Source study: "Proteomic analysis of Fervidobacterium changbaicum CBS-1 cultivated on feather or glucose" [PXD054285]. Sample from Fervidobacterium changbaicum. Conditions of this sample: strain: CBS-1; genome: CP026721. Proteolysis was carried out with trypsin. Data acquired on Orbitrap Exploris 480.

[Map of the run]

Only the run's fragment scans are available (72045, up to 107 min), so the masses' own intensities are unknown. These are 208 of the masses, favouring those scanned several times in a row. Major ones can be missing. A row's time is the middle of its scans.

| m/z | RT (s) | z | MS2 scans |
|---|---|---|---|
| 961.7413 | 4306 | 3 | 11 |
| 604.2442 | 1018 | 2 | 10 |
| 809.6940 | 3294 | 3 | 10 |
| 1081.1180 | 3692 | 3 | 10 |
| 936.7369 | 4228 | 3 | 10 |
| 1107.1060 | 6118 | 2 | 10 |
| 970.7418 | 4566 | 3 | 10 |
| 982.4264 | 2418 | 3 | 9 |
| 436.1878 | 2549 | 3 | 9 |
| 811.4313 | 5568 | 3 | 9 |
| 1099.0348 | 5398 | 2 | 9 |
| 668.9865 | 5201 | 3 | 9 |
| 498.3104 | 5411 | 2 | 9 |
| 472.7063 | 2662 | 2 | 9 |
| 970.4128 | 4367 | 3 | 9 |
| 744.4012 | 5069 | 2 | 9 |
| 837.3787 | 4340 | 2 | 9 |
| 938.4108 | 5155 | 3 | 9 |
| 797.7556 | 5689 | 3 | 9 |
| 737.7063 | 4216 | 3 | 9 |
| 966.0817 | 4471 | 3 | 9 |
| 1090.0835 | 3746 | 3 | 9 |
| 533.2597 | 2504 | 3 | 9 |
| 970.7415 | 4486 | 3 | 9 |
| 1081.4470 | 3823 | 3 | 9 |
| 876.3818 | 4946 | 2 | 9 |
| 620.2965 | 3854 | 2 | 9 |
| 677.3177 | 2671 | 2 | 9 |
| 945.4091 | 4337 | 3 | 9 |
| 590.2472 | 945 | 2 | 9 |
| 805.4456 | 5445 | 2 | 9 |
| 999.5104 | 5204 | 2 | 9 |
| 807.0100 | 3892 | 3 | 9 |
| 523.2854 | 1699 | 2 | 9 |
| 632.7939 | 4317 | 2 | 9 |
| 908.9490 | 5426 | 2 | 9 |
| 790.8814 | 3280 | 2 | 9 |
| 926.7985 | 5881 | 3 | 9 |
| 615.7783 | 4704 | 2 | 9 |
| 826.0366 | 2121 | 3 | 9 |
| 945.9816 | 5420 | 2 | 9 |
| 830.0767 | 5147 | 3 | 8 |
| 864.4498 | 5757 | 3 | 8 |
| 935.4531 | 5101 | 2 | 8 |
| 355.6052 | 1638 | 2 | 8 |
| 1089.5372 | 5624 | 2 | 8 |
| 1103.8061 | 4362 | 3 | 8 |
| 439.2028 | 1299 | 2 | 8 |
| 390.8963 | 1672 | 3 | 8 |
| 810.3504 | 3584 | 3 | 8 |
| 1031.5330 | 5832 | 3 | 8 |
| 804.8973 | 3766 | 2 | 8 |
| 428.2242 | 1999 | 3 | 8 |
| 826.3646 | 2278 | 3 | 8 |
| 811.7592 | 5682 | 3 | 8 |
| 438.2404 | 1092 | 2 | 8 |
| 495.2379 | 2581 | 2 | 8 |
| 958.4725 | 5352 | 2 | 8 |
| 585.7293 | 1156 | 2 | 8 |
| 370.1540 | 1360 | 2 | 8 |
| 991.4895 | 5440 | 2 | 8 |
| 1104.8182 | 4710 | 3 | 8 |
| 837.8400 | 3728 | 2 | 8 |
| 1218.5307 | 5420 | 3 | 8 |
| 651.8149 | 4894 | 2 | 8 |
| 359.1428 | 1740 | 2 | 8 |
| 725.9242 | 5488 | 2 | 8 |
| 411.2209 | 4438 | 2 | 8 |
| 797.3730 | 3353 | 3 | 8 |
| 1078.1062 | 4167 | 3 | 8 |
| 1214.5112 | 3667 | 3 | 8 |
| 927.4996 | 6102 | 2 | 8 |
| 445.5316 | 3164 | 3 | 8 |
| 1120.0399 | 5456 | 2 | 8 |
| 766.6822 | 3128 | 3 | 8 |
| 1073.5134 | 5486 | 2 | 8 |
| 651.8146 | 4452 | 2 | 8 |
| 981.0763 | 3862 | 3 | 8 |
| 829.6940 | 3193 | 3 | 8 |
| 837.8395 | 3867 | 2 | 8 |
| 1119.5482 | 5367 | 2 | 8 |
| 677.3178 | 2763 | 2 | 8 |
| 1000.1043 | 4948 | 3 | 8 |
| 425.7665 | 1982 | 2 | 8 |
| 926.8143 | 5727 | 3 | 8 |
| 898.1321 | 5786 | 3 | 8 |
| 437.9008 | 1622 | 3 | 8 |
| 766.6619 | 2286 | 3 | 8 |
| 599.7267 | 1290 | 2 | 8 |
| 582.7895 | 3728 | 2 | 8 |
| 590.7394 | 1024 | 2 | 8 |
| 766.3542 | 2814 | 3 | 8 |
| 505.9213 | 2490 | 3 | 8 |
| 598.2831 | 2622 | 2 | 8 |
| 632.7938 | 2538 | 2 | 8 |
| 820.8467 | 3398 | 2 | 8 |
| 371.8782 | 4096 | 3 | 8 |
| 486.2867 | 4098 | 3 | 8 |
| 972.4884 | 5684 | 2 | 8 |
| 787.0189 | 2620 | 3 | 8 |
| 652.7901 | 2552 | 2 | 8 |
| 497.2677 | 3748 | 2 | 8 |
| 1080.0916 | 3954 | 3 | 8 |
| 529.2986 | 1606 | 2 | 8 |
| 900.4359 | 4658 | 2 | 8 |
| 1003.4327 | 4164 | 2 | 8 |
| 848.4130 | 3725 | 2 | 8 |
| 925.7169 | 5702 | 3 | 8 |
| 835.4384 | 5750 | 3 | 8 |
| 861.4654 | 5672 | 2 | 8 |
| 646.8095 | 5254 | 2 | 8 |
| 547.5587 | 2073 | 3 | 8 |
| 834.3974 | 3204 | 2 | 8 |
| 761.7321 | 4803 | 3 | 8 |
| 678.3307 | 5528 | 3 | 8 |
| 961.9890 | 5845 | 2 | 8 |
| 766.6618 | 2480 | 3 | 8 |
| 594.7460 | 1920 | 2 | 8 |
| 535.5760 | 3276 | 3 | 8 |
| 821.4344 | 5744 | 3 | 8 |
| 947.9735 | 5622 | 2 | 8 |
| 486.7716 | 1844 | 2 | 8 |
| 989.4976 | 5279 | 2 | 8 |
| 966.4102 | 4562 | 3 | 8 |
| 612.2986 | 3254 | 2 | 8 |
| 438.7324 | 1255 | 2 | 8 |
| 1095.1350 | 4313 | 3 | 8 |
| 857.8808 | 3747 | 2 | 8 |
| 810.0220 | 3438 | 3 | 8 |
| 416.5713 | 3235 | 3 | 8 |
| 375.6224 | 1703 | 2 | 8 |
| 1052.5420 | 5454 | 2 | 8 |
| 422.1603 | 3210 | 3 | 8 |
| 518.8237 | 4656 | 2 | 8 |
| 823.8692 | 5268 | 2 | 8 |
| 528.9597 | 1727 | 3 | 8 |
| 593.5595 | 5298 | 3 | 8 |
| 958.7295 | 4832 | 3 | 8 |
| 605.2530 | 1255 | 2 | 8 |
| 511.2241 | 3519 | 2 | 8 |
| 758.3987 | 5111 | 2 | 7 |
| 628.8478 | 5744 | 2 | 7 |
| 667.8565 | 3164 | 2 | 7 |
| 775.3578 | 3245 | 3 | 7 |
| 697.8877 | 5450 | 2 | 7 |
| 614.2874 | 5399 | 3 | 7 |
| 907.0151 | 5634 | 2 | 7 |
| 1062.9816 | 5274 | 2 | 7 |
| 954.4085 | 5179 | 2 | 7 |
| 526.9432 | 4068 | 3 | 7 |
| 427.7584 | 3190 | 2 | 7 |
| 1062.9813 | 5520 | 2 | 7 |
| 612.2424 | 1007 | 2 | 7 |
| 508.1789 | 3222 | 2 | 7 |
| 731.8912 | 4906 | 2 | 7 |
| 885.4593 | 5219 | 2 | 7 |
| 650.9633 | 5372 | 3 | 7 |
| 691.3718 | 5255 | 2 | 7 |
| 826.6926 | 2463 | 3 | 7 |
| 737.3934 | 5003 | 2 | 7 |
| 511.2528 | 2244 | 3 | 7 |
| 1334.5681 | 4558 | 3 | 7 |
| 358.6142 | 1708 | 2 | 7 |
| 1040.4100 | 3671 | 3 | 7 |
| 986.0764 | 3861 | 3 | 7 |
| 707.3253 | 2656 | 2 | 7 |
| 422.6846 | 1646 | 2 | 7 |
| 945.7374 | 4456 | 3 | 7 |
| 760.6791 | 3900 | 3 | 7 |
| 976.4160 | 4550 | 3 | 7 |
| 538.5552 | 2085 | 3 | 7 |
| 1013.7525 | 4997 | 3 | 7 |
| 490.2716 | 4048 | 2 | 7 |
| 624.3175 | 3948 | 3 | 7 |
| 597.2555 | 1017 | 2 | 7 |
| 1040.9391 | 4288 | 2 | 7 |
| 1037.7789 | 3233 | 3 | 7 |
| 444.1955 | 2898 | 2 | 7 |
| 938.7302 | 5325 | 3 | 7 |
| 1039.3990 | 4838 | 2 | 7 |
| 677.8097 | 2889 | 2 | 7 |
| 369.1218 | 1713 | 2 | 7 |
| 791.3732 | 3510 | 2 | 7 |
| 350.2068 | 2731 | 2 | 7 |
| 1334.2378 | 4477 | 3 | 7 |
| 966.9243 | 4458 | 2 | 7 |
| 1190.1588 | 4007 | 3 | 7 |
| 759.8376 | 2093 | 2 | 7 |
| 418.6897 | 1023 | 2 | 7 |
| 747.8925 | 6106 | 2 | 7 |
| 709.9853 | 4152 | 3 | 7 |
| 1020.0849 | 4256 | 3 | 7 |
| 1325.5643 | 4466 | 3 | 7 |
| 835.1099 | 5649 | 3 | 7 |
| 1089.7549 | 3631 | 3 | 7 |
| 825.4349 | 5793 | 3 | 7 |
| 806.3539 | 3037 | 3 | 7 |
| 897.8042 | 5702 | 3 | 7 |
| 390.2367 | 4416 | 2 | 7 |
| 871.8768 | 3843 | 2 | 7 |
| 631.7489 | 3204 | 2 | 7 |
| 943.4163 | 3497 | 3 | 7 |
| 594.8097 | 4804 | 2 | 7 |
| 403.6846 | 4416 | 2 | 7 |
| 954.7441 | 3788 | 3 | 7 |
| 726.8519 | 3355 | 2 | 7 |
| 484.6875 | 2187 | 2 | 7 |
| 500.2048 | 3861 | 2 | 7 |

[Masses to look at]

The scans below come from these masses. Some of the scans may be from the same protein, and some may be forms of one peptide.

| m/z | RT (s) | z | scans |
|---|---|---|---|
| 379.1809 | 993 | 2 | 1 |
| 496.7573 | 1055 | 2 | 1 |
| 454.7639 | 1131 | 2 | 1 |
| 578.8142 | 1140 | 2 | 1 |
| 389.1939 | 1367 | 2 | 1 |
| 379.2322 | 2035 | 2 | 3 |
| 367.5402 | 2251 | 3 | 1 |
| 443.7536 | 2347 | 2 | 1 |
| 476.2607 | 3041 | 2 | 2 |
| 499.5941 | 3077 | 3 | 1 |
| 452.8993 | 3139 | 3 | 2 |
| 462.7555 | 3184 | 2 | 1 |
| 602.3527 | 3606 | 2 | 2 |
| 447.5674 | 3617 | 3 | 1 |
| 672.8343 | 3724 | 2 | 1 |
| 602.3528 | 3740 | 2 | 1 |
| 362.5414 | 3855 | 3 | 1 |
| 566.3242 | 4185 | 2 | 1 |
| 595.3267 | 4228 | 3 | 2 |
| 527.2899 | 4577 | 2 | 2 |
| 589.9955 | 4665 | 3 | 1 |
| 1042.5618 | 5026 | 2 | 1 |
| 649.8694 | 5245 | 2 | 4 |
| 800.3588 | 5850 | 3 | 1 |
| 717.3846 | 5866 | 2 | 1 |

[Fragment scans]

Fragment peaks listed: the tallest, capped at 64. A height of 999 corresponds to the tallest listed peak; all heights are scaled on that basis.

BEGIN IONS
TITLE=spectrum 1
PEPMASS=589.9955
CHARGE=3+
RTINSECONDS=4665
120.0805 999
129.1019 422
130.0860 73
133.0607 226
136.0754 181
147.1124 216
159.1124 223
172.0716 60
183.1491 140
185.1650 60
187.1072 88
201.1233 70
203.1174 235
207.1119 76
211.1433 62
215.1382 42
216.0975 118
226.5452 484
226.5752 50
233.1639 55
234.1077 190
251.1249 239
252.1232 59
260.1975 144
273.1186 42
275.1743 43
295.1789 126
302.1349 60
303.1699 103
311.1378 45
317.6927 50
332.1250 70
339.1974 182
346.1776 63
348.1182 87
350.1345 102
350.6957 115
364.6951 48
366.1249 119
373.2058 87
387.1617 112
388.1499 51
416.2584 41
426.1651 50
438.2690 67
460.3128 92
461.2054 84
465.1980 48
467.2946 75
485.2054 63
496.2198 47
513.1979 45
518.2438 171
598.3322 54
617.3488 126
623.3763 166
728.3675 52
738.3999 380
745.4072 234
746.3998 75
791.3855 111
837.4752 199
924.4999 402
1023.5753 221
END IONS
Identified fragments:
147.1124 → y1 +K
260.1975 → y2 +L
460.3128 → y4 +SL
623.3763 → y5 +Y
738.3999 → y6 +D
837.4752 → y7 +V
924.4999 → y8 +S
1023.5753 → y9 +V
617.3488 → b5
745.4072 → b6 +Q
373.2058 → b6^2
129.1019 → y1-H2O
130.0860 → y1-NH3
728.3675 → b6-NH3
364.6951 → b6-NH3^2
251.1249 → a2
159.1124 → internal VS-CO
183.1491 → internal PI-CO
187.1072 → internal VS
201.1233 → internal SL
211.1433 → internal PI
302.1349 → internal SVD
438.2690 → internal PIQV
465.1980 → internal SVDY
467.2946 → internal KPIQ
120.0805 → immonium F
136.0754 → immonium Y
Hits:
- FMKPIQVSVDYSLLK, 99%
Protein: YicC family protein (CBS1_07355, A0ABX5QST6)

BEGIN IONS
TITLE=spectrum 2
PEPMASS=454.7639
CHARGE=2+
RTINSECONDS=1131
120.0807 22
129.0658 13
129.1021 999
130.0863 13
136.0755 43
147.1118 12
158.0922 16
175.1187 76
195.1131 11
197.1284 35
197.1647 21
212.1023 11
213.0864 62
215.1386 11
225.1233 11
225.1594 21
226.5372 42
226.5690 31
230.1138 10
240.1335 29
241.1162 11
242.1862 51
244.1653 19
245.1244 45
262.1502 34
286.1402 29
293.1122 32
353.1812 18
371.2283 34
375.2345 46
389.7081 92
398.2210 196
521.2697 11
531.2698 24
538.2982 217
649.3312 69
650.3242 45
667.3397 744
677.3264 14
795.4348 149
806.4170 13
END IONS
Identified fragments:
175.1187 → y1 +R
262.1502 → y2 +S
375.2345 → y3 +I
538.2982 → y4 +Y
667.3397 → y5 +E
795.4348 → y6 +K
398.2210 → y6^2
242.1862 → b2 +IK
371.2283 → b3 +E
158.0922 → y1-NH3
245.1244 → y2-NH3
521.2697 → y4-NH3
649.3312 → y5-H2O
389.7081 → y6-NH3^2
225.1594 → b2-NH3
293.1122 → internal EY
136.0755 → immonium Y
Hits:
- IKEYISR, 99%
Protein: YicC family protein (CBS1_07355, A0ABX5QST6)

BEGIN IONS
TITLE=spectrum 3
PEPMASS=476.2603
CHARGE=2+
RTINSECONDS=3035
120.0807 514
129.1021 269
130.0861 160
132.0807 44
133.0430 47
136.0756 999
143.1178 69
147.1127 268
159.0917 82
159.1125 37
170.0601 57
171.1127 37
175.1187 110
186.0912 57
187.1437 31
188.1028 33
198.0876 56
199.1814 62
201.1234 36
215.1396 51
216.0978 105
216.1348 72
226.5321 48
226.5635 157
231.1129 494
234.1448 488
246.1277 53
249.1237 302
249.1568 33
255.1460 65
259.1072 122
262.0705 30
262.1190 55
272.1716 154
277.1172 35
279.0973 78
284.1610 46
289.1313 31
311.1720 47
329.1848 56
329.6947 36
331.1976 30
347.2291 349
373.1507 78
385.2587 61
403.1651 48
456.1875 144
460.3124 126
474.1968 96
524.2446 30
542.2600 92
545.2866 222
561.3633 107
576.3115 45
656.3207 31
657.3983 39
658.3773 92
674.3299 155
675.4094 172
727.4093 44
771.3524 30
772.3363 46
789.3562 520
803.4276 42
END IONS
Identified fragments:
147.1127 → y1 +K
234.1448 → y2 +S
347.2291 → y3 +L
460.3124 → y4 +I
561.3633 → y5 +T
675.4094 → y6 +N
277.1172 → b2 +EF
129.1021 → y1-H2O
130.0861 → y1-NH3
216.1348 → y2-H2O
657.3983 → y6-H2O
658.3773 → y6-NH3
329.6947 → y6-NH3^2
259.1072 → b2-H2O
373.1507 → b3-H2O
474.1968 → b4-H2O
249.1237 → a2
311.1720 → internal NTI-H2O
329.1848 → internal NTI
120.0807 → immonium F
Hits:
- EFNTILSK, 99%
Protein: YicC family protein (CBS1_07355, A0ABX5QST6)

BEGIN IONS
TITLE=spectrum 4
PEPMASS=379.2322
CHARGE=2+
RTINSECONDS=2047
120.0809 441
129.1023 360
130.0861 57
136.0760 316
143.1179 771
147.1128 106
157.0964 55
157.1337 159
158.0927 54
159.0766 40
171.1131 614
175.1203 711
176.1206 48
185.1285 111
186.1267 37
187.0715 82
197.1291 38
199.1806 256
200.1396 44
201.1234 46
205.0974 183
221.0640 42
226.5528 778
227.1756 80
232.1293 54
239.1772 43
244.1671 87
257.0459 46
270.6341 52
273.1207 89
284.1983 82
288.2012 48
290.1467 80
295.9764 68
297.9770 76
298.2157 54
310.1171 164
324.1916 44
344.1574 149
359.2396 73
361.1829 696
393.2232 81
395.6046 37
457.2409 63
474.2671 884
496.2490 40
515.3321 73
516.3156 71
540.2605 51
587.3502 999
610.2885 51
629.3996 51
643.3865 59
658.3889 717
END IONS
Identified fragments:
175.1203 → y1 +R
290.1467 → y2 +D
361.1829 → y3 +A
474.2671 → y4 +I
587.3502 → y5 +L
658.3889 → y6 +A
171.1131 → b2 +VA
284.1983 → b3 +L
158.0927 → y1-NH3
273.1207 → y2-NH3
344.1574 → y3-NH3
457.2409 → y4-NH3
143.1179 → a2
157.1337 → internal AL-CO
159.0766 → internal AD-CO
185.1285 → internal AL
187.0715 → internal AD
199.1806 → internal LI-CO
227.1756 → internal LI
298.2157 → internal ALI
Hits:
- VALIADR, 99%
Protein: YicC family protein (CBS1_07355, A0ABX5QST6)

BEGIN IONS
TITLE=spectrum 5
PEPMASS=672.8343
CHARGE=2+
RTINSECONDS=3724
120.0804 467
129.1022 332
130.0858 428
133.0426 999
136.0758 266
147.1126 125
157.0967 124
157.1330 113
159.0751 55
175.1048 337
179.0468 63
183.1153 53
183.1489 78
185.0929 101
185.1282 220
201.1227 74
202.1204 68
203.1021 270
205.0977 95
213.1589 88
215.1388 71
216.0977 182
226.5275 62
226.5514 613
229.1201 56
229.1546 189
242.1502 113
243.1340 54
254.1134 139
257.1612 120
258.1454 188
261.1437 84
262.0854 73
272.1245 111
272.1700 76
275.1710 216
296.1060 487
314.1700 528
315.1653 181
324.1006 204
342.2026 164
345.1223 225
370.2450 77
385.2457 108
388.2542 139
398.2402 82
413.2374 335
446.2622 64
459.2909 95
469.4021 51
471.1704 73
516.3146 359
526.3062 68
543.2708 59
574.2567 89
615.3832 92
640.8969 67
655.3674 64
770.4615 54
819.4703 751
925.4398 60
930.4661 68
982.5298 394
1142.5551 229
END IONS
Identified fragments:
147.1126 → y1 +K
275.1710 → y2 +Q
388.2542 → y3 +L
459.2909 → y4 +A
516.3146 → y5 +G
615.3832 → y6 +V
819.4703 → y8 +FG
982.5298 → y9 +Y
1142.5551 → y10 +C(+57.02)
203.1021 → b2 +TT
129.1022 → y1-H2O
130.0858 → y1-NH3
257.1612 → y2-H2O
258.1454 → y2-NH3
370.2450 → y3-H2O
185.0929 → b2-H2O
345.1223 → b3-H2O
175.1048 → a2
242.1502 → internal GAL
471.1704 → internal C(+57.02)YF
120.0804 → immonium F
133.0426 → immonium C(cam)
136.0758 → immonium Y
Hits:
- TTC(+57.02)YFGVGALQK, 99%
Protein: Alcohol dehydrogenase (CBS1_06315, A0ABX5QSG0)

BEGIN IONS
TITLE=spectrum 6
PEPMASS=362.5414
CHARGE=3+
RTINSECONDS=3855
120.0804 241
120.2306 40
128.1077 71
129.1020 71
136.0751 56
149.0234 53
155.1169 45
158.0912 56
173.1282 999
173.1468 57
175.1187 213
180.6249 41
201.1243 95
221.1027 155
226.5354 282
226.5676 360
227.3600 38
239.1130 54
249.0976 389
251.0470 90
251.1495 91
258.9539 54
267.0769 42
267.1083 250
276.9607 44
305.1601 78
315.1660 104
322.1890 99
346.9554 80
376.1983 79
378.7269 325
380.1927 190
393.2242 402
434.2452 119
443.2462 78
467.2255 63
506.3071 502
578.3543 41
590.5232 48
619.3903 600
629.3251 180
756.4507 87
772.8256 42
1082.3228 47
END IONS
Identified fragments:
175.1187 → y1 +R
322.1890 → y2 +F
393.2242 → y3 +A
506.3071 → y4 +L
619.3903 → y5 +L
756.4507 → y6 +H
378.7269 → y6^2
443.2462 → y7^2 +E
201.1243 → b2 +SL
467.2255 → b4 +EH
158.0912 → y1-NH3
305.1601 → y2-NH3
376.1983 → y3-NH3
434.2452 → y7-H2O^2
173.1282 → a2
239.1130 → internal EH-CO
249.0976 → internal EH-H2O
251.1495 → internal HL
267.1083 → internal EH
380.1927 → internal LEH
120.0804 → immonium F
Hits:
- SLEHLLAFR, 99%
Protein: YicC family protein (CBS1_07355, A0ABX5QST6)

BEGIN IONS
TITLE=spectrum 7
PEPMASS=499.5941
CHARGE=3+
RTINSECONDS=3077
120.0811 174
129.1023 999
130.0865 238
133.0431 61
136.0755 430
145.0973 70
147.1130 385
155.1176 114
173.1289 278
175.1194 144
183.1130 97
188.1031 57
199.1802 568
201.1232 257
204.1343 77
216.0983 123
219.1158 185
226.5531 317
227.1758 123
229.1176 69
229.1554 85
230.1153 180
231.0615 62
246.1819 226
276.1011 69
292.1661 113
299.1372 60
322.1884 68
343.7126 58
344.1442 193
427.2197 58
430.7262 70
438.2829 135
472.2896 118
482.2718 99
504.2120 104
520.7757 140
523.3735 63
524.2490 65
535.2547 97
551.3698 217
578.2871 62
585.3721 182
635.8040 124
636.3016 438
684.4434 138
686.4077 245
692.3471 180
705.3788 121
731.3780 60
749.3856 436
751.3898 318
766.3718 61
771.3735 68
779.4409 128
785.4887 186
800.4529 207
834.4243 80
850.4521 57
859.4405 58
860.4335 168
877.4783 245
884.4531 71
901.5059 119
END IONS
Identified fragments:
147.1130 → y1 +K
246.1819 → y2 +V
535.2547 → y4 +C(+57.02)E
636.3016 → y5 +T
749.3856 → y6 +I
877.4783 → y7 +K
520.7757 → y8^2 +Y
578.2871 → y9^2 +D
635.8040 → y10^2 +D
692.3471 → y11^2 +L
227.1758 → b2 +IL
129.1023 → y1-H2O
130.0865 → y1-NH3
229.1554 → y2-NH3
731.3780 → y6-H2O
430.7262 → y7-NH3^2
199.1802 → a2
344.1442 → internal LDD
504.2120 → internal ITC(+57.02)E
133.0431 → immonium C(cam)
136.0755 → immonium Y
Hits:
- ILDDYKITC(+57.02)EVK, 99%
Protein: YicC family protein (CBS1_07355, A0ABX5QST6)
Apparently also in the isolation window: RAPLIIETSEGAIK (3+, m/z 499.96): b4 438.2829, b5 551.3698, y7 705.3788, y8 834.4243

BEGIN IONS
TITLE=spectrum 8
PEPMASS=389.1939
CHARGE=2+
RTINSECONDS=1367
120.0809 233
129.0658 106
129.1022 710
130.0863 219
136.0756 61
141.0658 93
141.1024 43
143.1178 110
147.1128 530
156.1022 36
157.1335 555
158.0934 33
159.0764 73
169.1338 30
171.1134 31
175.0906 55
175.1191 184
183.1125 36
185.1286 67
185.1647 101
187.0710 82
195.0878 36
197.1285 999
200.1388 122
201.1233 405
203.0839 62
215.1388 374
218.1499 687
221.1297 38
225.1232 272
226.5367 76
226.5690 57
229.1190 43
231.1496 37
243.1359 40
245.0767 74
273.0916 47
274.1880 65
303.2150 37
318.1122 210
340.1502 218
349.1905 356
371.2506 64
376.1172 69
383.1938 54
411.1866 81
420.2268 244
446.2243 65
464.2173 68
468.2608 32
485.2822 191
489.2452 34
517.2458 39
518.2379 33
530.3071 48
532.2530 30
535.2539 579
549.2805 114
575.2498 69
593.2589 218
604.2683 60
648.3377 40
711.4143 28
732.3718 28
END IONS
Identified fragments:
147.1128 → y1 +K
218.1499 → y2 +A
349.1905 → y3 +M
420.2268 → y4 +A
535.2539 → y5 +D
648.3377 → y6 +L
243.1359 → b2 +EL
129.1022 → y1-H2O
130.0863 → y1-NH3
200.1388 → y2-H2O
201.1233 → y2-NH3
517.2458 → y5-H2O
225.1232 → b2-H2O
340.1502 → b3-H2O
411.1866 → b4-H2O
215.1388 → a2
159.0764 → internal DA-CO
175.0906 → internal AM-CO
187.0710 → internal DA
203.0839 → internal AM
229.1190 → internal LD
318.1122 → internal DAM
Hits:
- ELDAMAK, 98%
Protein: YicC family protein (CBS1_07355, A0ABX5QST6)

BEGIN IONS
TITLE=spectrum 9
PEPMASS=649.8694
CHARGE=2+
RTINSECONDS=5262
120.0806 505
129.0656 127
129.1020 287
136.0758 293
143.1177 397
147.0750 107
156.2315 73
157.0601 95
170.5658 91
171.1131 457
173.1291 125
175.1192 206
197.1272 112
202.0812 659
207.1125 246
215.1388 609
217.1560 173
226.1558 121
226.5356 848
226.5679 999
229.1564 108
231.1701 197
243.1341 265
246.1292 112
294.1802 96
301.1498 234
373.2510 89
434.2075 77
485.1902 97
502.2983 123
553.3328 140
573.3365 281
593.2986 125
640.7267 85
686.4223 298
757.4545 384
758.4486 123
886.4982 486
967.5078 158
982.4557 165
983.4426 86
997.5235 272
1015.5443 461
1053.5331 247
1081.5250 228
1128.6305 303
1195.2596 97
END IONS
Identified fragments:
175.1192 → y1 +R
373.2510 → y3 +VV
502.2983 → y4 +E
573.3365 → y5 +A
686.4223 → y6 +L
757.4545 → y7 +A
886.4982 → y8 +E
1015.5443 → y9 +E
1128.6305 → y10 +L
171.1131 → b2 +AV
997.5235 → y9-H2O
143.1177 → a2
Hits:
- AVLEEALAEVVR, 99%
Protein: YicC family protein (CBS1_07355, A0ABX5QST6)

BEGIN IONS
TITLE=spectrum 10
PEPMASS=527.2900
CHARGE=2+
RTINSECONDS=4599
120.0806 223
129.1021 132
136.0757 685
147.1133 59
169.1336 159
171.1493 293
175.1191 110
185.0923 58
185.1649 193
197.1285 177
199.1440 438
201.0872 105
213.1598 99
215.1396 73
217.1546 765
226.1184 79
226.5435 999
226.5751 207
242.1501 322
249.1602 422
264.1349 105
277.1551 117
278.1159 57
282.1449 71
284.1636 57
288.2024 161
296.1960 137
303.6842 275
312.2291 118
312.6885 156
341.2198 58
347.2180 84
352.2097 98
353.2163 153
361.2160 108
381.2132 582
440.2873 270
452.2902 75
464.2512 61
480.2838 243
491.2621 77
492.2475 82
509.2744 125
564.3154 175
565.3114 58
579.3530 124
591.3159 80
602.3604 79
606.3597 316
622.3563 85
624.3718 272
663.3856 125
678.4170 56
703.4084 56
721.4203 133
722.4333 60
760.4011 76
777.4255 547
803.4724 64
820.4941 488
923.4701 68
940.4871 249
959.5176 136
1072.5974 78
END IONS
Identified fragments:
175.1191 → y1 +R
288.2024 → y2 +L
564.3154 → y4 +FE
663.3856 → y5 +V
777.4255 → y6 +N
940.4871 → y7 +Y
277.1551 → b2 +IY
760.4011 → y6-NH3
923.4701 → y7-NH3
249.1602 → a2
120.0806 → immonium F
136.0757 → immonium Y
Hits:
- IYNVFELR, 99%
Protein: Alcohol dehydrogenase (CBS1_06315, A0ABX5QSG0)

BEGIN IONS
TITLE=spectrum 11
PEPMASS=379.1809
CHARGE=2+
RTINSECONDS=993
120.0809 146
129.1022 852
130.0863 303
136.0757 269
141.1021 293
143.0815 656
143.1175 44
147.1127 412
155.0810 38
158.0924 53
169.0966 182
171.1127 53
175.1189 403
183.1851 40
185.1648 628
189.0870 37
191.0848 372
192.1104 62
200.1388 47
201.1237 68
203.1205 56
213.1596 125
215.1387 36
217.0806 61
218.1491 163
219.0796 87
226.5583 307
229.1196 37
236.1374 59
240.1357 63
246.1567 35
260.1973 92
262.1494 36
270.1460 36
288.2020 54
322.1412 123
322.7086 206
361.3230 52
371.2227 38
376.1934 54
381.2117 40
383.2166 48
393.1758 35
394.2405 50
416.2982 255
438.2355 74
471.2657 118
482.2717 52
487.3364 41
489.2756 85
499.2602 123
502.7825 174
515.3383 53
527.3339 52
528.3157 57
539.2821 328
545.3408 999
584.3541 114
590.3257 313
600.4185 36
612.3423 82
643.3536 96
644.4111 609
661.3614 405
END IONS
Identified fragments:
147.1127 → y1 +K
218.1491 → y2 +A
381.2117 → y3 +Y
438.2355 → y4 +G
539.2821 → y5 +T
270.1460 → y5^2
219.0796 → b2 +SM
129.1022 → y1-H2O
130.0863 → y1-NH3
200.1388 → y2-H2O
201.1237 → y2-NH3
191.0848 → a2
136.0757 → immonium Y
Hits:
- SMTGYAK, 95%
Protein: YicC family protein (CBS1_07355, A0ABX5QST6)

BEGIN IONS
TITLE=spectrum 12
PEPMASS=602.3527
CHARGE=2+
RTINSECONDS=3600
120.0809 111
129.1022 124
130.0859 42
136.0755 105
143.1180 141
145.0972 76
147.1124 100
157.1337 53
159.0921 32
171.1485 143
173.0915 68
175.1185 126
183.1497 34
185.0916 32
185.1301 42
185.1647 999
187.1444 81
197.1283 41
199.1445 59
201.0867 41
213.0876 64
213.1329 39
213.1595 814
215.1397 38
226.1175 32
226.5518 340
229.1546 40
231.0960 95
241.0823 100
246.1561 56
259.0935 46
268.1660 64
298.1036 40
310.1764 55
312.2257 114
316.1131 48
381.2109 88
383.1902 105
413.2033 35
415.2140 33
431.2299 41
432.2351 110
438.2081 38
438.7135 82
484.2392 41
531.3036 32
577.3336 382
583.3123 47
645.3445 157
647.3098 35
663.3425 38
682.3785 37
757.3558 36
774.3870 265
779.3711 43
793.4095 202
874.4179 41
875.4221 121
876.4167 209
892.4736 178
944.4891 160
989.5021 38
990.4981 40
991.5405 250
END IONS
Identified fragments:
147.1124 → y1 +K
310.1764 → y2 +Y
381.2109 → y3 +A
577.3336 → y5 +PV
793.4095 → y7 +TD
892.4736 → y8 +V
991.5405 → y9 +V
213.1595 → b2 +VI
312.2257 → b3 +V
129.1022 → y1-H2O
130.0859 → y1-NH3
185.1647 → a2
171.1485 → internal VV-CO
185.0916 → internal DP-CO
197.1283 → internal PV
199.1445 → internal VV
213.0876 → internal DP
268.1660 → internal PVA
383.1902 → internal DPVA
413.2033 → internal VTDP
431.2299 → internal PVAY
136.0755 → immonium Y
Hits:
- VIVVTDPVAYK, 99%
Protein: Alcohol dehydrogenase (CBS1_06315, A0ABX5QSG0)
Apparently also in the isolation window: EEGIENVWAR (2+, m/z 601.79): y1 175.1185, y2 246.1561, b2 259.0935, b3 316.1131, y3 432.2351, y4 531.3036, y5 645.3445, y6 774.3870, y8 944.4891

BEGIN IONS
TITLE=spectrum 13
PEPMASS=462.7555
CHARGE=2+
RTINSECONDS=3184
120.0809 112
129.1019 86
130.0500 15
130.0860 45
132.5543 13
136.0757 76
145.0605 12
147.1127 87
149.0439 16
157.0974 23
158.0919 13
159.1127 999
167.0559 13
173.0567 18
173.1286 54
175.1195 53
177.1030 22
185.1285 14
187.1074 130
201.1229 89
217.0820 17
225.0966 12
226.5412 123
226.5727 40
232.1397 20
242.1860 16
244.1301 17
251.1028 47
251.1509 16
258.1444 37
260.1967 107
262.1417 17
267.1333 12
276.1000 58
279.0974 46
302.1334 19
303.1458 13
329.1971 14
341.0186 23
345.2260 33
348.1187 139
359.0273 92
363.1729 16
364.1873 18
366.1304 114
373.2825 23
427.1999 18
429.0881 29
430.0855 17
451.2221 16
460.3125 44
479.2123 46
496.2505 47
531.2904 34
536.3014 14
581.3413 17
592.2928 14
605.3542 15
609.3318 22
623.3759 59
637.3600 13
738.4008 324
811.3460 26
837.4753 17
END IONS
Against scan 1, the neutral mass is about 843.47 Da lighter. Recurring here: that scan's y1, y2, y4, y5, y6 and y7.
Identified fragments:
147.1127 → y1 +K
260.1967 → y2 +L
373.2825 → y3 +L
460.3125 → y4 +S
623.3759 → y5 +Y
738.4008 → y6 +D
837.4753 → y7 +V
187.1074 → b2 +SV
302.1334 → b3 +D
129.1019 → y1-H2O
130.0860 → y1-NH3
242.1860 → y2-H2O
159.1127 → a2
173.1286 → internal SL-CO
201.1229 → internal SL
251.1028 → internal YS
279.0974 → internal DY
348.1187 → internal DYS-H2O
364.1873 → internal YSL
366.1304 → internal DYS
479.2123 → internal DYSL
136.0757 → immonium Y
Hits:
- SVDYSLLK, 80%
- SVDYSLIK, 20%
I/L variants: identical fragment masses.
Protein: YicC family protein (CBS1_07355, A0ABX5QST6)

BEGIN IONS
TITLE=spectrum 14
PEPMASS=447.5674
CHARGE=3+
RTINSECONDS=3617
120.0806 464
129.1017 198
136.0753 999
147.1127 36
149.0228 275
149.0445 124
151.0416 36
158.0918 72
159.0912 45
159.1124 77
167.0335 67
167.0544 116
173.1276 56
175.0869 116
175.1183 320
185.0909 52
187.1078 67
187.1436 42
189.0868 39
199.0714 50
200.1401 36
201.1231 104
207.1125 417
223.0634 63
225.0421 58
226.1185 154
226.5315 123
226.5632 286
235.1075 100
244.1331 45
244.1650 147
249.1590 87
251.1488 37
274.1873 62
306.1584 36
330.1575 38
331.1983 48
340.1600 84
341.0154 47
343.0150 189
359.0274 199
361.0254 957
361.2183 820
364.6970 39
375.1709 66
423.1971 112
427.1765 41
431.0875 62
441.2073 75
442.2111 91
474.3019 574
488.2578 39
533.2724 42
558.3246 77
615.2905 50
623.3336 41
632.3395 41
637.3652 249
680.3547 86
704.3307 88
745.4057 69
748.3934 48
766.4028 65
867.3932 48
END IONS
Identified fragments:
175.1183 → y1 +R
274.1873 → y2 +V
361.2183 → y3 +S
474.3019 → y4 +L
637.3652 → y5 +Y
766.4028 → y6 +E
375.1709 → b3 +MKD
488.2578 → b4 +I
704.3307 → b6 +SE
867.3932 → b7 +Y
158.0918 → y1-NH3
748.3934 → y6-H2O
136.0753 → immonium Y
Hits:
- MKDISEYLSVR, 99%
Protein: Alcohol dehydrogenase (CBS1_06315, A0ABX5QSG0)

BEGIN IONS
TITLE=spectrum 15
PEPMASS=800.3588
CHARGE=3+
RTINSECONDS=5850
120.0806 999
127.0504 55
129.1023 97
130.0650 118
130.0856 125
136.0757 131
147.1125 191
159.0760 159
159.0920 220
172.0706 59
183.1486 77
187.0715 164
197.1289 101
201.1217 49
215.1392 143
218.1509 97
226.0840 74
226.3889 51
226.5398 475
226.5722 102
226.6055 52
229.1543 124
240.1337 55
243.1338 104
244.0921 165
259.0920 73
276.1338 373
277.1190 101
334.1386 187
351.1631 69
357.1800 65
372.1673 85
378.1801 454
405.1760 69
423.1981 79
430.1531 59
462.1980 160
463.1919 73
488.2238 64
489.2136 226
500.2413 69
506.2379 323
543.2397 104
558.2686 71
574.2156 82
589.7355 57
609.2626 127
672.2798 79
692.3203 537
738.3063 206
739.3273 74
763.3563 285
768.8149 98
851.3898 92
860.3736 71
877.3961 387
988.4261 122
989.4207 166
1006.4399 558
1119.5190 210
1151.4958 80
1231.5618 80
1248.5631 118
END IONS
Identified fragments:
147.1125 → y1 +K
218.1509 → y2 +A
378.1801 → y3 +C(+57.02)
506.2379 → y4 +Q
692.3203 → y5 +W
763.3563 → y6 +A
877.3961 → y7 +N
1006.4399 → y8 +E
1119.5190 → y9 +I
1248.5631 → y10 +E
187.0715 → b2 +DA
334.1386 → b3 +F
462.1980 → b4 +Q
609.2626 → b5 +F
738.3063 → b6 +E
851.3898 → b7 +I
1151.4958 → b10 +GNE
129.1023 → y1-H2O
130.0856 → y1-NH3
201.1217 → y2-NH3
488.2238 → y4-H2O
489.2136 → y4-NH3
860.3736 → y7-NH3
988.4261 → y8-H2O
989.4207 → y8-NH3
159.0760 → a2
172.0706 → internal GN
215.1392 → internal EI-CO
243.1338 → internal EI
244.0921 → internal NE
259.0920 → internal EE
276.1338 → internal FQ
277.1190 → internal FE
372.1673 → internal NAW
405.1760 → internal QFE
423.1981 → internal FQF
430.1531 → internal GNEE
120.0806 → immonium F
159.0920 → immonium W
Hits:
- DAFQFEIGNEEIENAWQC(+57.02)AK, 99%
Protein: YicC family protein (CBS1_07355, A0ABX5QST6)

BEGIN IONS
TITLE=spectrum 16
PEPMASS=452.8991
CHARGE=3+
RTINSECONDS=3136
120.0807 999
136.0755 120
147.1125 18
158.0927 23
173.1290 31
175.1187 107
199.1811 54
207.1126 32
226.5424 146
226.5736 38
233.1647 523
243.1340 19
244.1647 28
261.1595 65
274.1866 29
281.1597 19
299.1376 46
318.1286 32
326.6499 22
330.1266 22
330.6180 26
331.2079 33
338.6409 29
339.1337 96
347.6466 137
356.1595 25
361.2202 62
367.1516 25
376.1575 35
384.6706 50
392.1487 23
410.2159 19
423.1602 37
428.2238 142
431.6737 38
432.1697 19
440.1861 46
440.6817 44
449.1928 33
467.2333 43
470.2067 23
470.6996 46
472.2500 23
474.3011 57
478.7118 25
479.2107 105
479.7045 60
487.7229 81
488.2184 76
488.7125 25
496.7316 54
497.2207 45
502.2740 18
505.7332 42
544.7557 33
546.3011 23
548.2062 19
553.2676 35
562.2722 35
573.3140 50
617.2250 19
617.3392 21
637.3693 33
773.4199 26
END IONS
Against scan 14, this peptide measures about 16.00 Da heavier. The peaks in common include that scan's y1, y2, y3, y4 and y5.
Identified fragments:
175.1187 → y1 +R
274.1866 → y2 +V
361.2202 → y3 +S
474.3011 → y4 +L
637.3693 → y5 +Y
158.0927 → y1-NH3
136.0755 → immonium Y
Hits:
- M(+15.99)KDISEYLSVR, 90%
Protein: Alcohol dehydrogenase (CBS1_06315, A0ABX5QSG0)

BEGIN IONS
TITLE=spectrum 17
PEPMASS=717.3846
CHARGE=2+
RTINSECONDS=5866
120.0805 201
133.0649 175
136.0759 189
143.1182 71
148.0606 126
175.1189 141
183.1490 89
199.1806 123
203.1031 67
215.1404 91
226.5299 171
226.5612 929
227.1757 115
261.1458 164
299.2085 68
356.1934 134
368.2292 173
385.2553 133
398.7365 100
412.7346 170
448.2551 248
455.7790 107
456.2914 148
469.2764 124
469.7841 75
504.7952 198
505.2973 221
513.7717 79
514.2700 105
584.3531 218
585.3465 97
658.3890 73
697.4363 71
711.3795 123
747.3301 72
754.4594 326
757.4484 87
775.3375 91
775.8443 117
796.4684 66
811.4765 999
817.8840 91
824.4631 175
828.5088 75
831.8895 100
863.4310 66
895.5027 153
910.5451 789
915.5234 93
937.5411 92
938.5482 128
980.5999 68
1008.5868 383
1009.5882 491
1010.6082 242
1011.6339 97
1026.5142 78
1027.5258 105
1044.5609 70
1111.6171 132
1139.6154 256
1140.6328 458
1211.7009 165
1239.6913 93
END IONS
Identified fragments:
175.1189 → y1 +R
658.3890 → y6
757.4484 → y7 +V
828.5088 → y8 +A
915.5234 → y9 +S
1044.5609 → y10 +E
811.4765 → y8-NH3
1027.5258 → y10-NH3
514.2700 → y10-NH3^2
215.1404 → a2
120.0805 → immonium F
Hits:
- ELFESAVALIADR, 99%
Protein: YicC family protein (CBS1_07355, A0ABX5QST6)
Apparently also in the isolation window: LPSREQLLAMVVGGIQAPIR (3+, m/z 716.75): y3 385.2553, y4 456.2914, y5 584.3531, y6 697.4363, b6 711.3795, y7 754.4594, b7 824.4631, y9 910.5451, b8 937.5411, b9 1008.5868, b10 1139.6154

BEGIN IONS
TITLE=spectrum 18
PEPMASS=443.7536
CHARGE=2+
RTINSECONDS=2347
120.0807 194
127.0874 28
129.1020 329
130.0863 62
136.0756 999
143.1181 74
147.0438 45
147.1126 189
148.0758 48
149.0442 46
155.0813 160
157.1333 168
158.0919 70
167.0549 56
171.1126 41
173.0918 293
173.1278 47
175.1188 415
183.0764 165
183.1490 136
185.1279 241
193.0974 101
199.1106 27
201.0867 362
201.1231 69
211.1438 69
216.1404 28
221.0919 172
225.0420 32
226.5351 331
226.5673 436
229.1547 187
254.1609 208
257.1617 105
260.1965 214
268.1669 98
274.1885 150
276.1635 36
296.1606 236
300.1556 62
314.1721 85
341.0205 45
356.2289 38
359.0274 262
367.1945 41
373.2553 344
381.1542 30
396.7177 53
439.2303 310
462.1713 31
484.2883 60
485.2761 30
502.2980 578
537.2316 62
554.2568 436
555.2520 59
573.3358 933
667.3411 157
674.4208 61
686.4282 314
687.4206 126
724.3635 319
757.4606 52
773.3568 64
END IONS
Compared with scan 9, this peptide measures about 412.23 Da lighter. Recurring here: that scan's y1, y3, y4, y5, y6 and y7.
Identified fragments:
175.1188 → y1 +R
274.1885 → y2 +V
373.2553 → y3 +V
502.2980 → y4 +E
573.3358 → y5 +A
686.4282 → y6 +L
757.4606 → y7 +A
201.0867 → b2 +EA
314.1721 → b3 +L
158.0919 → y1-NH3
257.1617 → y2-NH3
356.2289 → y3-NH3
484.2883 → y4-H2O
485.2761 → y4-NH3
183.0764 → b2-H2O
296.1606 → b3-H2O
367.1945 → b4-H2O
173.0918 → a2
300.1556 → internal AEV
Hits:
- EALAEVVR, 99%
Protein: YicC family protein (CBS1_07355, A0ABX5QST6)

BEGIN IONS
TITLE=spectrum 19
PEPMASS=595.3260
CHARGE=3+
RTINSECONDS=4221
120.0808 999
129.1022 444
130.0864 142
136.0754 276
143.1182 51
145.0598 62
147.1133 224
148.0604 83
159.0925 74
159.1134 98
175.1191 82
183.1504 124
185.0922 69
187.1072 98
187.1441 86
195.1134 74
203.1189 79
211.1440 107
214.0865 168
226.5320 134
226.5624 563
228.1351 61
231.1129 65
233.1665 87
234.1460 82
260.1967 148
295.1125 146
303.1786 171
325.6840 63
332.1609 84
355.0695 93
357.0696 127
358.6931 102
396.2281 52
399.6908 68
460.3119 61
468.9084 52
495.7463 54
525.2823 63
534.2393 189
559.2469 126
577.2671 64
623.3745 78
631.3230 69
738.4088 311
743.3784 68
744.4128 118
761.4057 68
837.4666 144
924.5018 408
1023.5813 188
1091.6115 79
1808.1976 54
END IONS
Relative to scan 1, the neutral mass is about 15.99 Da heavier. Shared peaks include scan 1's y1, y2, y4, y5, y6, y7, y8 and y9. Shifted by that mass: scan 1's b6 to 761.4057.
Identified fragments:
147.1133 → y1 +K
260.1967 → y2 +L
187.1441 → y3^2 +L
460.3119 → y4 +S
623.3745 → y5 +Y
738.4088 → y6 +D
837.4666 → y7 +V
924.5018 → y8 +S
1023.5813 → y9 +V
295.1125 → b2 +FM(+15.99)
761.4057 → b6
129.1022 → y1-H2O
130.0864 → y1-NH3
231.1129 → b2-CH4SO
743.3784 → b6-H2O
159.1134 → internal VS-CO
183.1504 → internal PI-CO
187.1072 → internal VS
211.1440 → internal PI
228.1351 → internal QV
120.0808 → immonium F
136.0754 → immonium Y
Hits:
- FM(+15.99)KPIQVSVDYSLLK, 99%
Protein: YicC family protein (CBS1_07355, A0ABX5QST6)

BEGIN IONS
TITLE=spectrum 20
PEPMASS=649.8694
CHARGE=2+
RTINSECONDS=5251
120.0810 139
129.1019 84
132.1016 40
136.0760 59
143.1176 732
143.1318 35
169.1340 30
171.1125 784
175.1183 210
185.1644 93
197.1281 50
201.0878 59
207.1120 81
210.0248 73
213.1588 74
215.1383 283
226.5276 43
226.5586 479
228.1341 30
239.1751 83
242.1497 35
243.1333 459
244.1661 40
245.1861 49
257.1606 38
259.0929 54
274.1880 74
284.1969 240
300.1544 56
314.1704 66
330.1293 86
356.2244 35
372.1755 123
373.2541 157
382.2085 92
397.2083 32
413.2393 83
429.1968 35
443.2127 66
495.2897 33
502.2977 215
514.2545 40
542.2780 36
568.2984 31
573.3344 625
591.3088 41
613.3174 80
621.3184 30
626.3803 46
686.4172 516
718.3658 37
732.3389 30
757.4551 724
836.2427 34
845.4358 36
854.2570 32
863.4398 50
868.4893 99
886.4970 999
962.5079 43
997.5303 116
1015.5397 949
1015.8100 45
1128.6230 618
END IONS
Same precursor as scan 9 and at about the same time. Recurring here: that scan's y3, y4, y5, y6, y7, y8, y9 and y10.
Identified fragments:
175.1183 → y1 +R
274.1880 → y2 +V
373.2541 → y3 +V
502.2977 → y4 +E
573.3344 → y5 +A
686.4172 → y6 +L
757.4551 → y7 +A
886.4970 → y8 +E
1015.5397 → y9 +E
1128.6230 → y10 +L
171.1125 → b2 +AV
284.1969 → b3 +L
413.2393 → b4 +E
542.2780 → b5 +E
613.3174 → b6 +A
257.1606 → y2-NH3
356.2244 → y3-NH3
868.4893 → y8-H2O
997.5303 → y9-H2O
143.1176 → a2
185.1644 → internal VL-CO
201.0878 → internal EA
213.1588 → internal VL
215.1383 → internal LE-CO
243.1333 → internal LE
259.0929 → internal EE
300.1544 → internal AEV
314.1704 → internal EAL
330.1293 → internal EEA
372.1755 → internal LEE
443.2127 → internal LEEA
Hits:
- AVLEEALAEVVR, 99%
Protein: YicC family protein (CBS1_07355, A0ABX5QST6)

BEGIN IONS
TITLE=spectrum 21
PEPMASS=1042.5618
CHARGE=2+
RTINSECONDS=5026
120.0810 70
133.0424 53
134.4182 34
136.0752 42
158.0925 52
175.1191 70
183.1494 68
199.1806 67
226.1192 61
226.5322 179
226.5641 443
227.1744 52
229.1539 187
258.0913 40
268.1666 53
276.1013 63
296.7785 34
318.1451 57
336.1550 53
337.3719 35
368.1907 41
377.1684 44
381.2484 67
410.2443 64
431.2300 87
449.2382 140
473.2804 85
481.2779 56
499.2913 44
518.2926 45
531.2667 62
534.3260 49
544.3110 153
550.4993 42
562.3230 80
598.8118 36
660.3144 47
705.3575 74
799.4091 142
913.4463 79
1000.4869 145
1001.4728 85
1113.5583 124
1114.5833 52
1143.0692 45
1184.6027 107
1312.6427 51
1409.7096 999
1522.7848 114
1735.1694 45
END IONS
Identified fragments:
175.1191 → y1 +R
473.2804 → y4 +LNA
799.4091 → y7 +PND
913.4463 → y8 +N
1000.4869 → y9 +S
1113.5583 → y10 +L
1184.6027 → y11 +A
1312.6427 → y12 +Q
1409.7096 → y13 +P
705.3575 → y13^2
1522.7848 → y14 +L
227.1744 → b2 +LI
562.3230 → b5 +ATY
158.0925 → y1-NH3
381.2484 → b4-H2O
544.3110 → b5-H2O
199.1806 → a2
534.3260 → a5
226.1192 → internal PQ
318.1451 → internal ATY-H2O
336.1550 → internal ATY
449.2382 → internal IATY
136.0752 → immonium Y
Hits:
- LIATYLPQALSNPNDLNAR, 99%
Protein: Alcohol dehydrogenase (CBS1_06315, A0ABX5QSG0)

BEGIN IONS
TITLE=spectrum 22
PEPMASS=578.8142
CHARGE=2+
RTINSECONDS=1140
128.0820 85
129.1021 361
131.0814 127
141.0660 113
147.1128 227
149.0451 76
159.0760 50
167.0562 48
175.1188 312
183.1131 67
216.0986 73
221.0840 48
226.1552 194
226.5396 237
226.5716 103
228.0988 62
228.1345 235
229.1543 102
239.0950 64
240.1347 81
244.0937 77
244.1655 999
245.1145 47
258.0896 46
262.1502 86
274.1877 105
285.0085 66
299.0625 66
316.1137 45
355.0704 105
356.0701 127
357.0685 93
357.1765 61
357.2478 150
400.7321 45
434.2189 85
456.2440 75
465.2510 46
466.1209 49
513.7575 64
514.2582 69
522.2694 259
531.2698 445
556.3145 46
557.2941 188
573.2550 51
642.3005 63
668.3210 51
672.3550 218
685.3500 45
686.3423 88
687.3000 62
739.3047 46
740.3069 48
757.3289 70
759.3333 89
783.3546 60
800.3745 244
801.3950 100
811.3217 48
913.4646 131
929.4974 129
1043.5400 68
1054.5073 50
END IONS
Identified fragments:
147.1128 → y1 +K
244.1655 → y2 +P
357.2478 → y3 +I
672.3550 → y6 +AED
400.7321 → y7^2 +K
929.4974 → y8 +E
465.2510 → y8^2
1043.5400 → y9 +N
522.2694 → y9^2
228.1345 → b2 +IN
357.1765 → b3 +E
556.3145 → b5 +KA
685.3500 → b6 +E
800.3745 → b7 +D
913.4646 → b8 +I
129.1021 → y1-H2O
226.1552 → y2-H2O
456.2440 → y8-H2O^2
513.7575 → y9-NH3^2
668.3210 → b6-NH3
783.3546 → b7-NH3
216.0986 → internal NE-CO
244.0937 → internal NE
316.1137 → internal AED
514.2582 → y9-NH3^2 iso1
Hits:
- INEKAEDIPK, 99%
Protein: YicC family protein (CBS1_07355, A0ABX5QST6)

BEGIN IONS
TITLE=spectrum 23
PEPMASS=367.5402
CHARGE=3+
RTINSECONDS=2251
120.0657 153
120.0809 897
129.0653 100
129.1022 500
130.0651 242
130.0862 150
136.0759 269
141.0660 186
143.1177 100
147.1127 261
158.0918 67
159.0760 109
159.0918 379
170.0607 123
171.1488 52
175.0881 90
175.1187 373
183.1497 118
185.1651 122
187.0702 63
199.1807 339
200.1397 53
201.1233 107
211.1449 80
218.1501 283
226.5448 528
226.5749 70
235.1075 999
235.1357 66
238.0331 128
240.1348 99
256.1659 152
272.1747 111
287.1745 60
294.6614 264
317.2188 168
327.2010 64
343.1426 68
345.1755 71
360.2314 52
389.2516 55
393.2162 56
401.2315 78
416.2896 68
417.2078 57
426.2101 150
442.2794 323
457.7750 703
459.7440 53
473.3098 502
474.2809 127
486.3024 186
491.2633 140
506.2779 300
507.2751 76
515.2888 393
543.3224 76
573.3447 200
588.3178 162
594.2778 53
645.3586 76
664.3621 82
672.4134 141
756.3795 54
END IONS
Identified fragments:
175.1187 → y1 +R
645.3586 → y5
401.2315 → y6^2 +R
457.7750 → y7^2 +I
515.2888 → y8^2 +D
187.0702 → b2 +AD
158.0918 → y1-NH3
506.2779 → y8-H2O^2
159.0760 → a2
Hits:
- ADIREELVR, 98%
Protein: YicC family protein (CBS1_07355, A0ABX5QST6)

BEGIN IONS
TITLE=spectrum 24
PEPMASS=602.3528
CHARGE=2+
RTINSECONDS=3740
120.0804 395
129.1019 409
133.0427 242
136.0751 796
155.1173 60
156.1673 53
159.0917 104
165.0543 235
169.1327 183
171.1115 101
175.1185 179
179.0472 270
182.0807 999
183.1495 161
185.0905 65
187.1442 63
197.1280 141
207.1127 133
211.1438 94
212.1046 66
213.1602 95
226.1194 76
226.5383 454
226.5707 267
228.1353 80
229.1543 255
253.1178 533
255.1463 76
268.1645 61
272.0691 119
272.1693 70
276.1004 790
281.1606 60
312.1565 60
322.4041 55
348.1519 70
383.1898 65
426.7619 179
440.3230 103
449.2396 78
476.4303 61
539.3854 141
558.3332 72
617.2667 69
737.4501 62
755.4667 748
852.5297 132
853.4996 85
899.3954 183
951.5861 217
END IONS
Identified fragments:
182.0807 → y1 +Y
253.1178 → y2 +A
449.2396 → y4 +PV
440.3230 → b4
539.3854 → b5 +V
755.4667 → b7 +TD
426.7619 → b8^2 +P
951.5861 → b9 +V
211.1438 → b2-NH3
737.4501 → b7-H2O
169.1327 → internal PV-CO
171.1115 → internal VA
197.1280 → internal PV
213.1602 → internal VI
268.1645 → internal PVA
312.1565 → internal DPV
383.1898 → internal DPVA
136.0751 → immonium Y
Hits:
- KVIVVTDPVAY, 99%
Protein: Alcohol dehydrogenase (CBS1_06315, A0ABX5QSG0)

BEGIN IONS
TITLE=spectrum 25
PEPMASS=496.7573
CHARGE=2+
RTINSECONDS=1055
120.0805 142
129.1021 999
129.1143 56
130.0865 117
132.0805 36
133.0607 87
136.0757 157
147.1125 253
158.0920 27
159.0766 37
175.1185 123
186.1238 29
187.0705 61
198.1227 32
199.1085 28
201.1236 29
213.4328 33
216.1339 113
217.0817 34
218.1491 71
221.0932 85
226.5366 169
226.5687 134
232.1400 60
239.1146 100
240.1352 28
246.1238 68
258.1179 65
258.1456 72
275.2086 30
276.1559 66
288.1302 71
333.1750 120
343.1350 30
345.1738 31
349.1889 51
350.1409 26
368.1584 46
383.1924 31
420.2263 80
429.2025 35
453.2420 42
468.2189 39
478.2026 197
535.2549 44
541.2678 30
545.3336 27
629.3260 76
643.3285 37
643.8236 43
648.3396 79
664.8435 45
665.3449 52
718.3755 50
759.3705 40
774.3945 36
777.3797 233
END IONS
Against scan 8, this peptide measures about 215.13 Da heavier. Shared peaks include scan 8's y1, y2, y3, y4, y5 and y6.
Identified fragments:
147.1125 → y1 +K
218.1491 → y2 +A
349.1889 → y3 +M
420.2263 → y4 +A
535.2549 → y5 +D
648.3396 → y6 +L
777.3797 → y7 +E
453.2420 → y8^2 +K
216.1339 → b2 +SK
345.1738 → b3 +E
129.1021 → y1-H2O
130.0865 → y1-NH3
201.1236 → y2-NH3
759.3705 → y7-H2O
198.1227 → b2-H2O
199.1085 → b2-NH3
Hits:
- SKELDAMAK, 99%
Protein: YicC family protein (CBS1_07355, A0ABX5QST6)

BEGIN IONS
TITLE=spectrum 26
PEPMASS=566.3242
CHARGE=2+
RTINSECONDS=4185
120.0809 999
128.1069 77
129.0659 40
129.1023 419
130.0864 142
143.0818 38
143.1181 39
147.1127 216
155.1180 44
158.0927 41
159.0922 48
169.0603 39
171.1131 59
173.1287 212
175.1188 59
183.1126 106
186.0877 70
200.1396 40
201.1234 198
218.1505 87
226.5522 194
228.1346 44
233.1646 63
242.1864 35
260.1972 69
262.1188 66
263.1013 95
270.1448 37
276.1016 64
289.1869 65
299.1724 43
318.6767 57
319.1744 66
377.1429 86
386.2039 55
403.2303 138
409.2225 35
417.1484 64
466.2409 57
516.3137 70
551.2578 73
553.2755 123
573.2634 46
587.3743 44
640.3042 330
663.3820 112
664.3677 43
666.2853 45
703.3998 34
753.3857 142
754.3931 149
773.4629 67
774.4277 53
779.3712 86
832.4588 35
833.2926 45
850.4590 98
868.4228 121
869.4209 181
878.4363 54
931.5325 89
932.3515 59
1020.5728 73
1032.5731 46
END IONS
Identified fragments:
147.1127 → y1 +K
260.1972 → y2 +I
587.3743 → y5 +EVV
773.4629 → y6 +W
931.5325 → y8 +SA
1032.5731 → y9 +T
201.1234 → b2 +VT
129.1023 → y1-H2O
130.0864 → y1-NH3
242.1864 → y2-H2O
183.1126 → b2-H2O
270.1448 → b3-H2O
173.1287 → a2
159.0922 → immonium W
Hits:
- VTSAWEVVIK, 99%
Protein: Alcohol dehydrogenase (CBS1_06315, A0ABX5QSG0)

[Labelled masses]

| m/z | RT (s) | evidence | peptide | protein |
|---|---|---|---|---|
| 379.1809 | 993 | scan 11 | SMTGYAK | YicC family protein (A0ABX5QST6) |
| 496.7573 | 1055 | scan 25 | SKELDAMAK | YicC family protein (A0ABX5QST6) |
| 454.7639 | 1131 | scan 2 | IKEYISR | YicC family protein (A0ABX5QST6) |
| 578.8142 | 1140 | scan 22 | INEKAEDIPK | YicC family protein (A0ABX5QST6) |
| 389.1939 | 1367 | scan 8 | ELDAMAK | YicC family protein (A0ABX5QST6) |
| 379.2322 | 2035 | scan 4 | VALIADR | YicC family protein (A0ABX5QST6) |
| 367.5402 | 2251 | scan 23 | ADIREELVR | YicC family protein (A0ABX5QST6) |
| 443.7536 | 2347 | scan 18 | EALAEVVR | YicC family protein (A0ABX5QST6) |
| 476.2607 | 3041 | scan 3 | EFNTILSK | YicC family protein (A0ABX5QST6) |
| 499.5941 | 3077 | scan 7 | ILDDYKITC(+57.02)EVK | YicC family protein (A0ABX5QST6) |
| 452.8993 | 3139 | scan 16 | M(+15.99)KDISEYLSVR | Alcohol dehydrogenase (A0ABX5QSG0) |
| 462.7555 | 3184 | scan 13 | SVDYSLLK (I or L uncertain) | YicC family protein (A0ABX5QST6) |
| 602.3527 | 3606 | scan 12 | VIVVTDPVAYK | Alcohol dehydrogenase (A0ABX5QSG0) |
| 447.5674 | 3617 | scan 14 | MKDISEYLSVR | Alcohol dehydrogenase (A0ABX5QSG0) |
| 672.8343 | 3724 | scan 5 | TTC(+57.02)YFGVGALQK | Alcohol dehydrogenase (A0ABX5QSG0) |
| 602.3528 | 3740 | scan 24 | KVIVVTDPVAY | Alcohol dehydrogenase (A0ABX5QSG0) |
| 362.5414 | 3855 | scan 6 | SLEHLLAFR | YicC family protein (A0ABX5QST6) |
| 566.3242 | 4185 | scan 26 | VTSAWEVVIK | Alcohol dehydrogenase (A0ABX5QSG0) |
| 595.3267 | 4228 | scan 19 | FM(+15.99)KPIQVSVDYSLLK | YicC family protein (A0ABX5QST6) |
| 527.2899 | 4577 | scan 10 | IYNVFELR | Alcohol dehydrogenase (A0ABX5QSG0) |
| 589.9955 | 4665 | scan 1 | FMKPIQVSVDYSLLK | YicC family protein (A0ABX5QST6) |
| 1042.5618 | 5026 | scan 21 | LIATYLPQALSNPNDLNAR | Alcohol dehydrogenase (A0ABX5QSG0) |
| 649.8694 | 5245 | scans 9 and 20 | AVLEEALAEVVR | YicC family protein (A0ABX5QST6) |
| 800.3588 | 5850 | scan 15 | DAFQFEIGNEEIENAWQC(+57.02)AK | YicC family protein (A0ABX5QST6) |
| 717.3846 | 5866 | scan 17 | ELFESAVALIADR | YicC family protein (A0ABX5QST6) |

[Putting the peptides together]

- Scans 1, 2, 3, 4, 6, 7, 8, 9, 11, 13, 15, 17, 18, 19, 20, 22, 23 and 25: 16 peptides of YicC family protein (CBS1_07355, A0ABX5QST6). These scans cover residues 4-10, 14-25, 44-59, 70-84, 104-144, 171-180, 203-224 and 256-263 of its 291 residues.
- Scans 5, 10, 12, 14, 16, 21, 24 and 26: 7 peptides of Alcohol dehydrogenase (CBS1_06315, A0ABX5QSG0). These scans cover residues 8-15, 18-40, 44-65 and 235-253 of its 402 residues.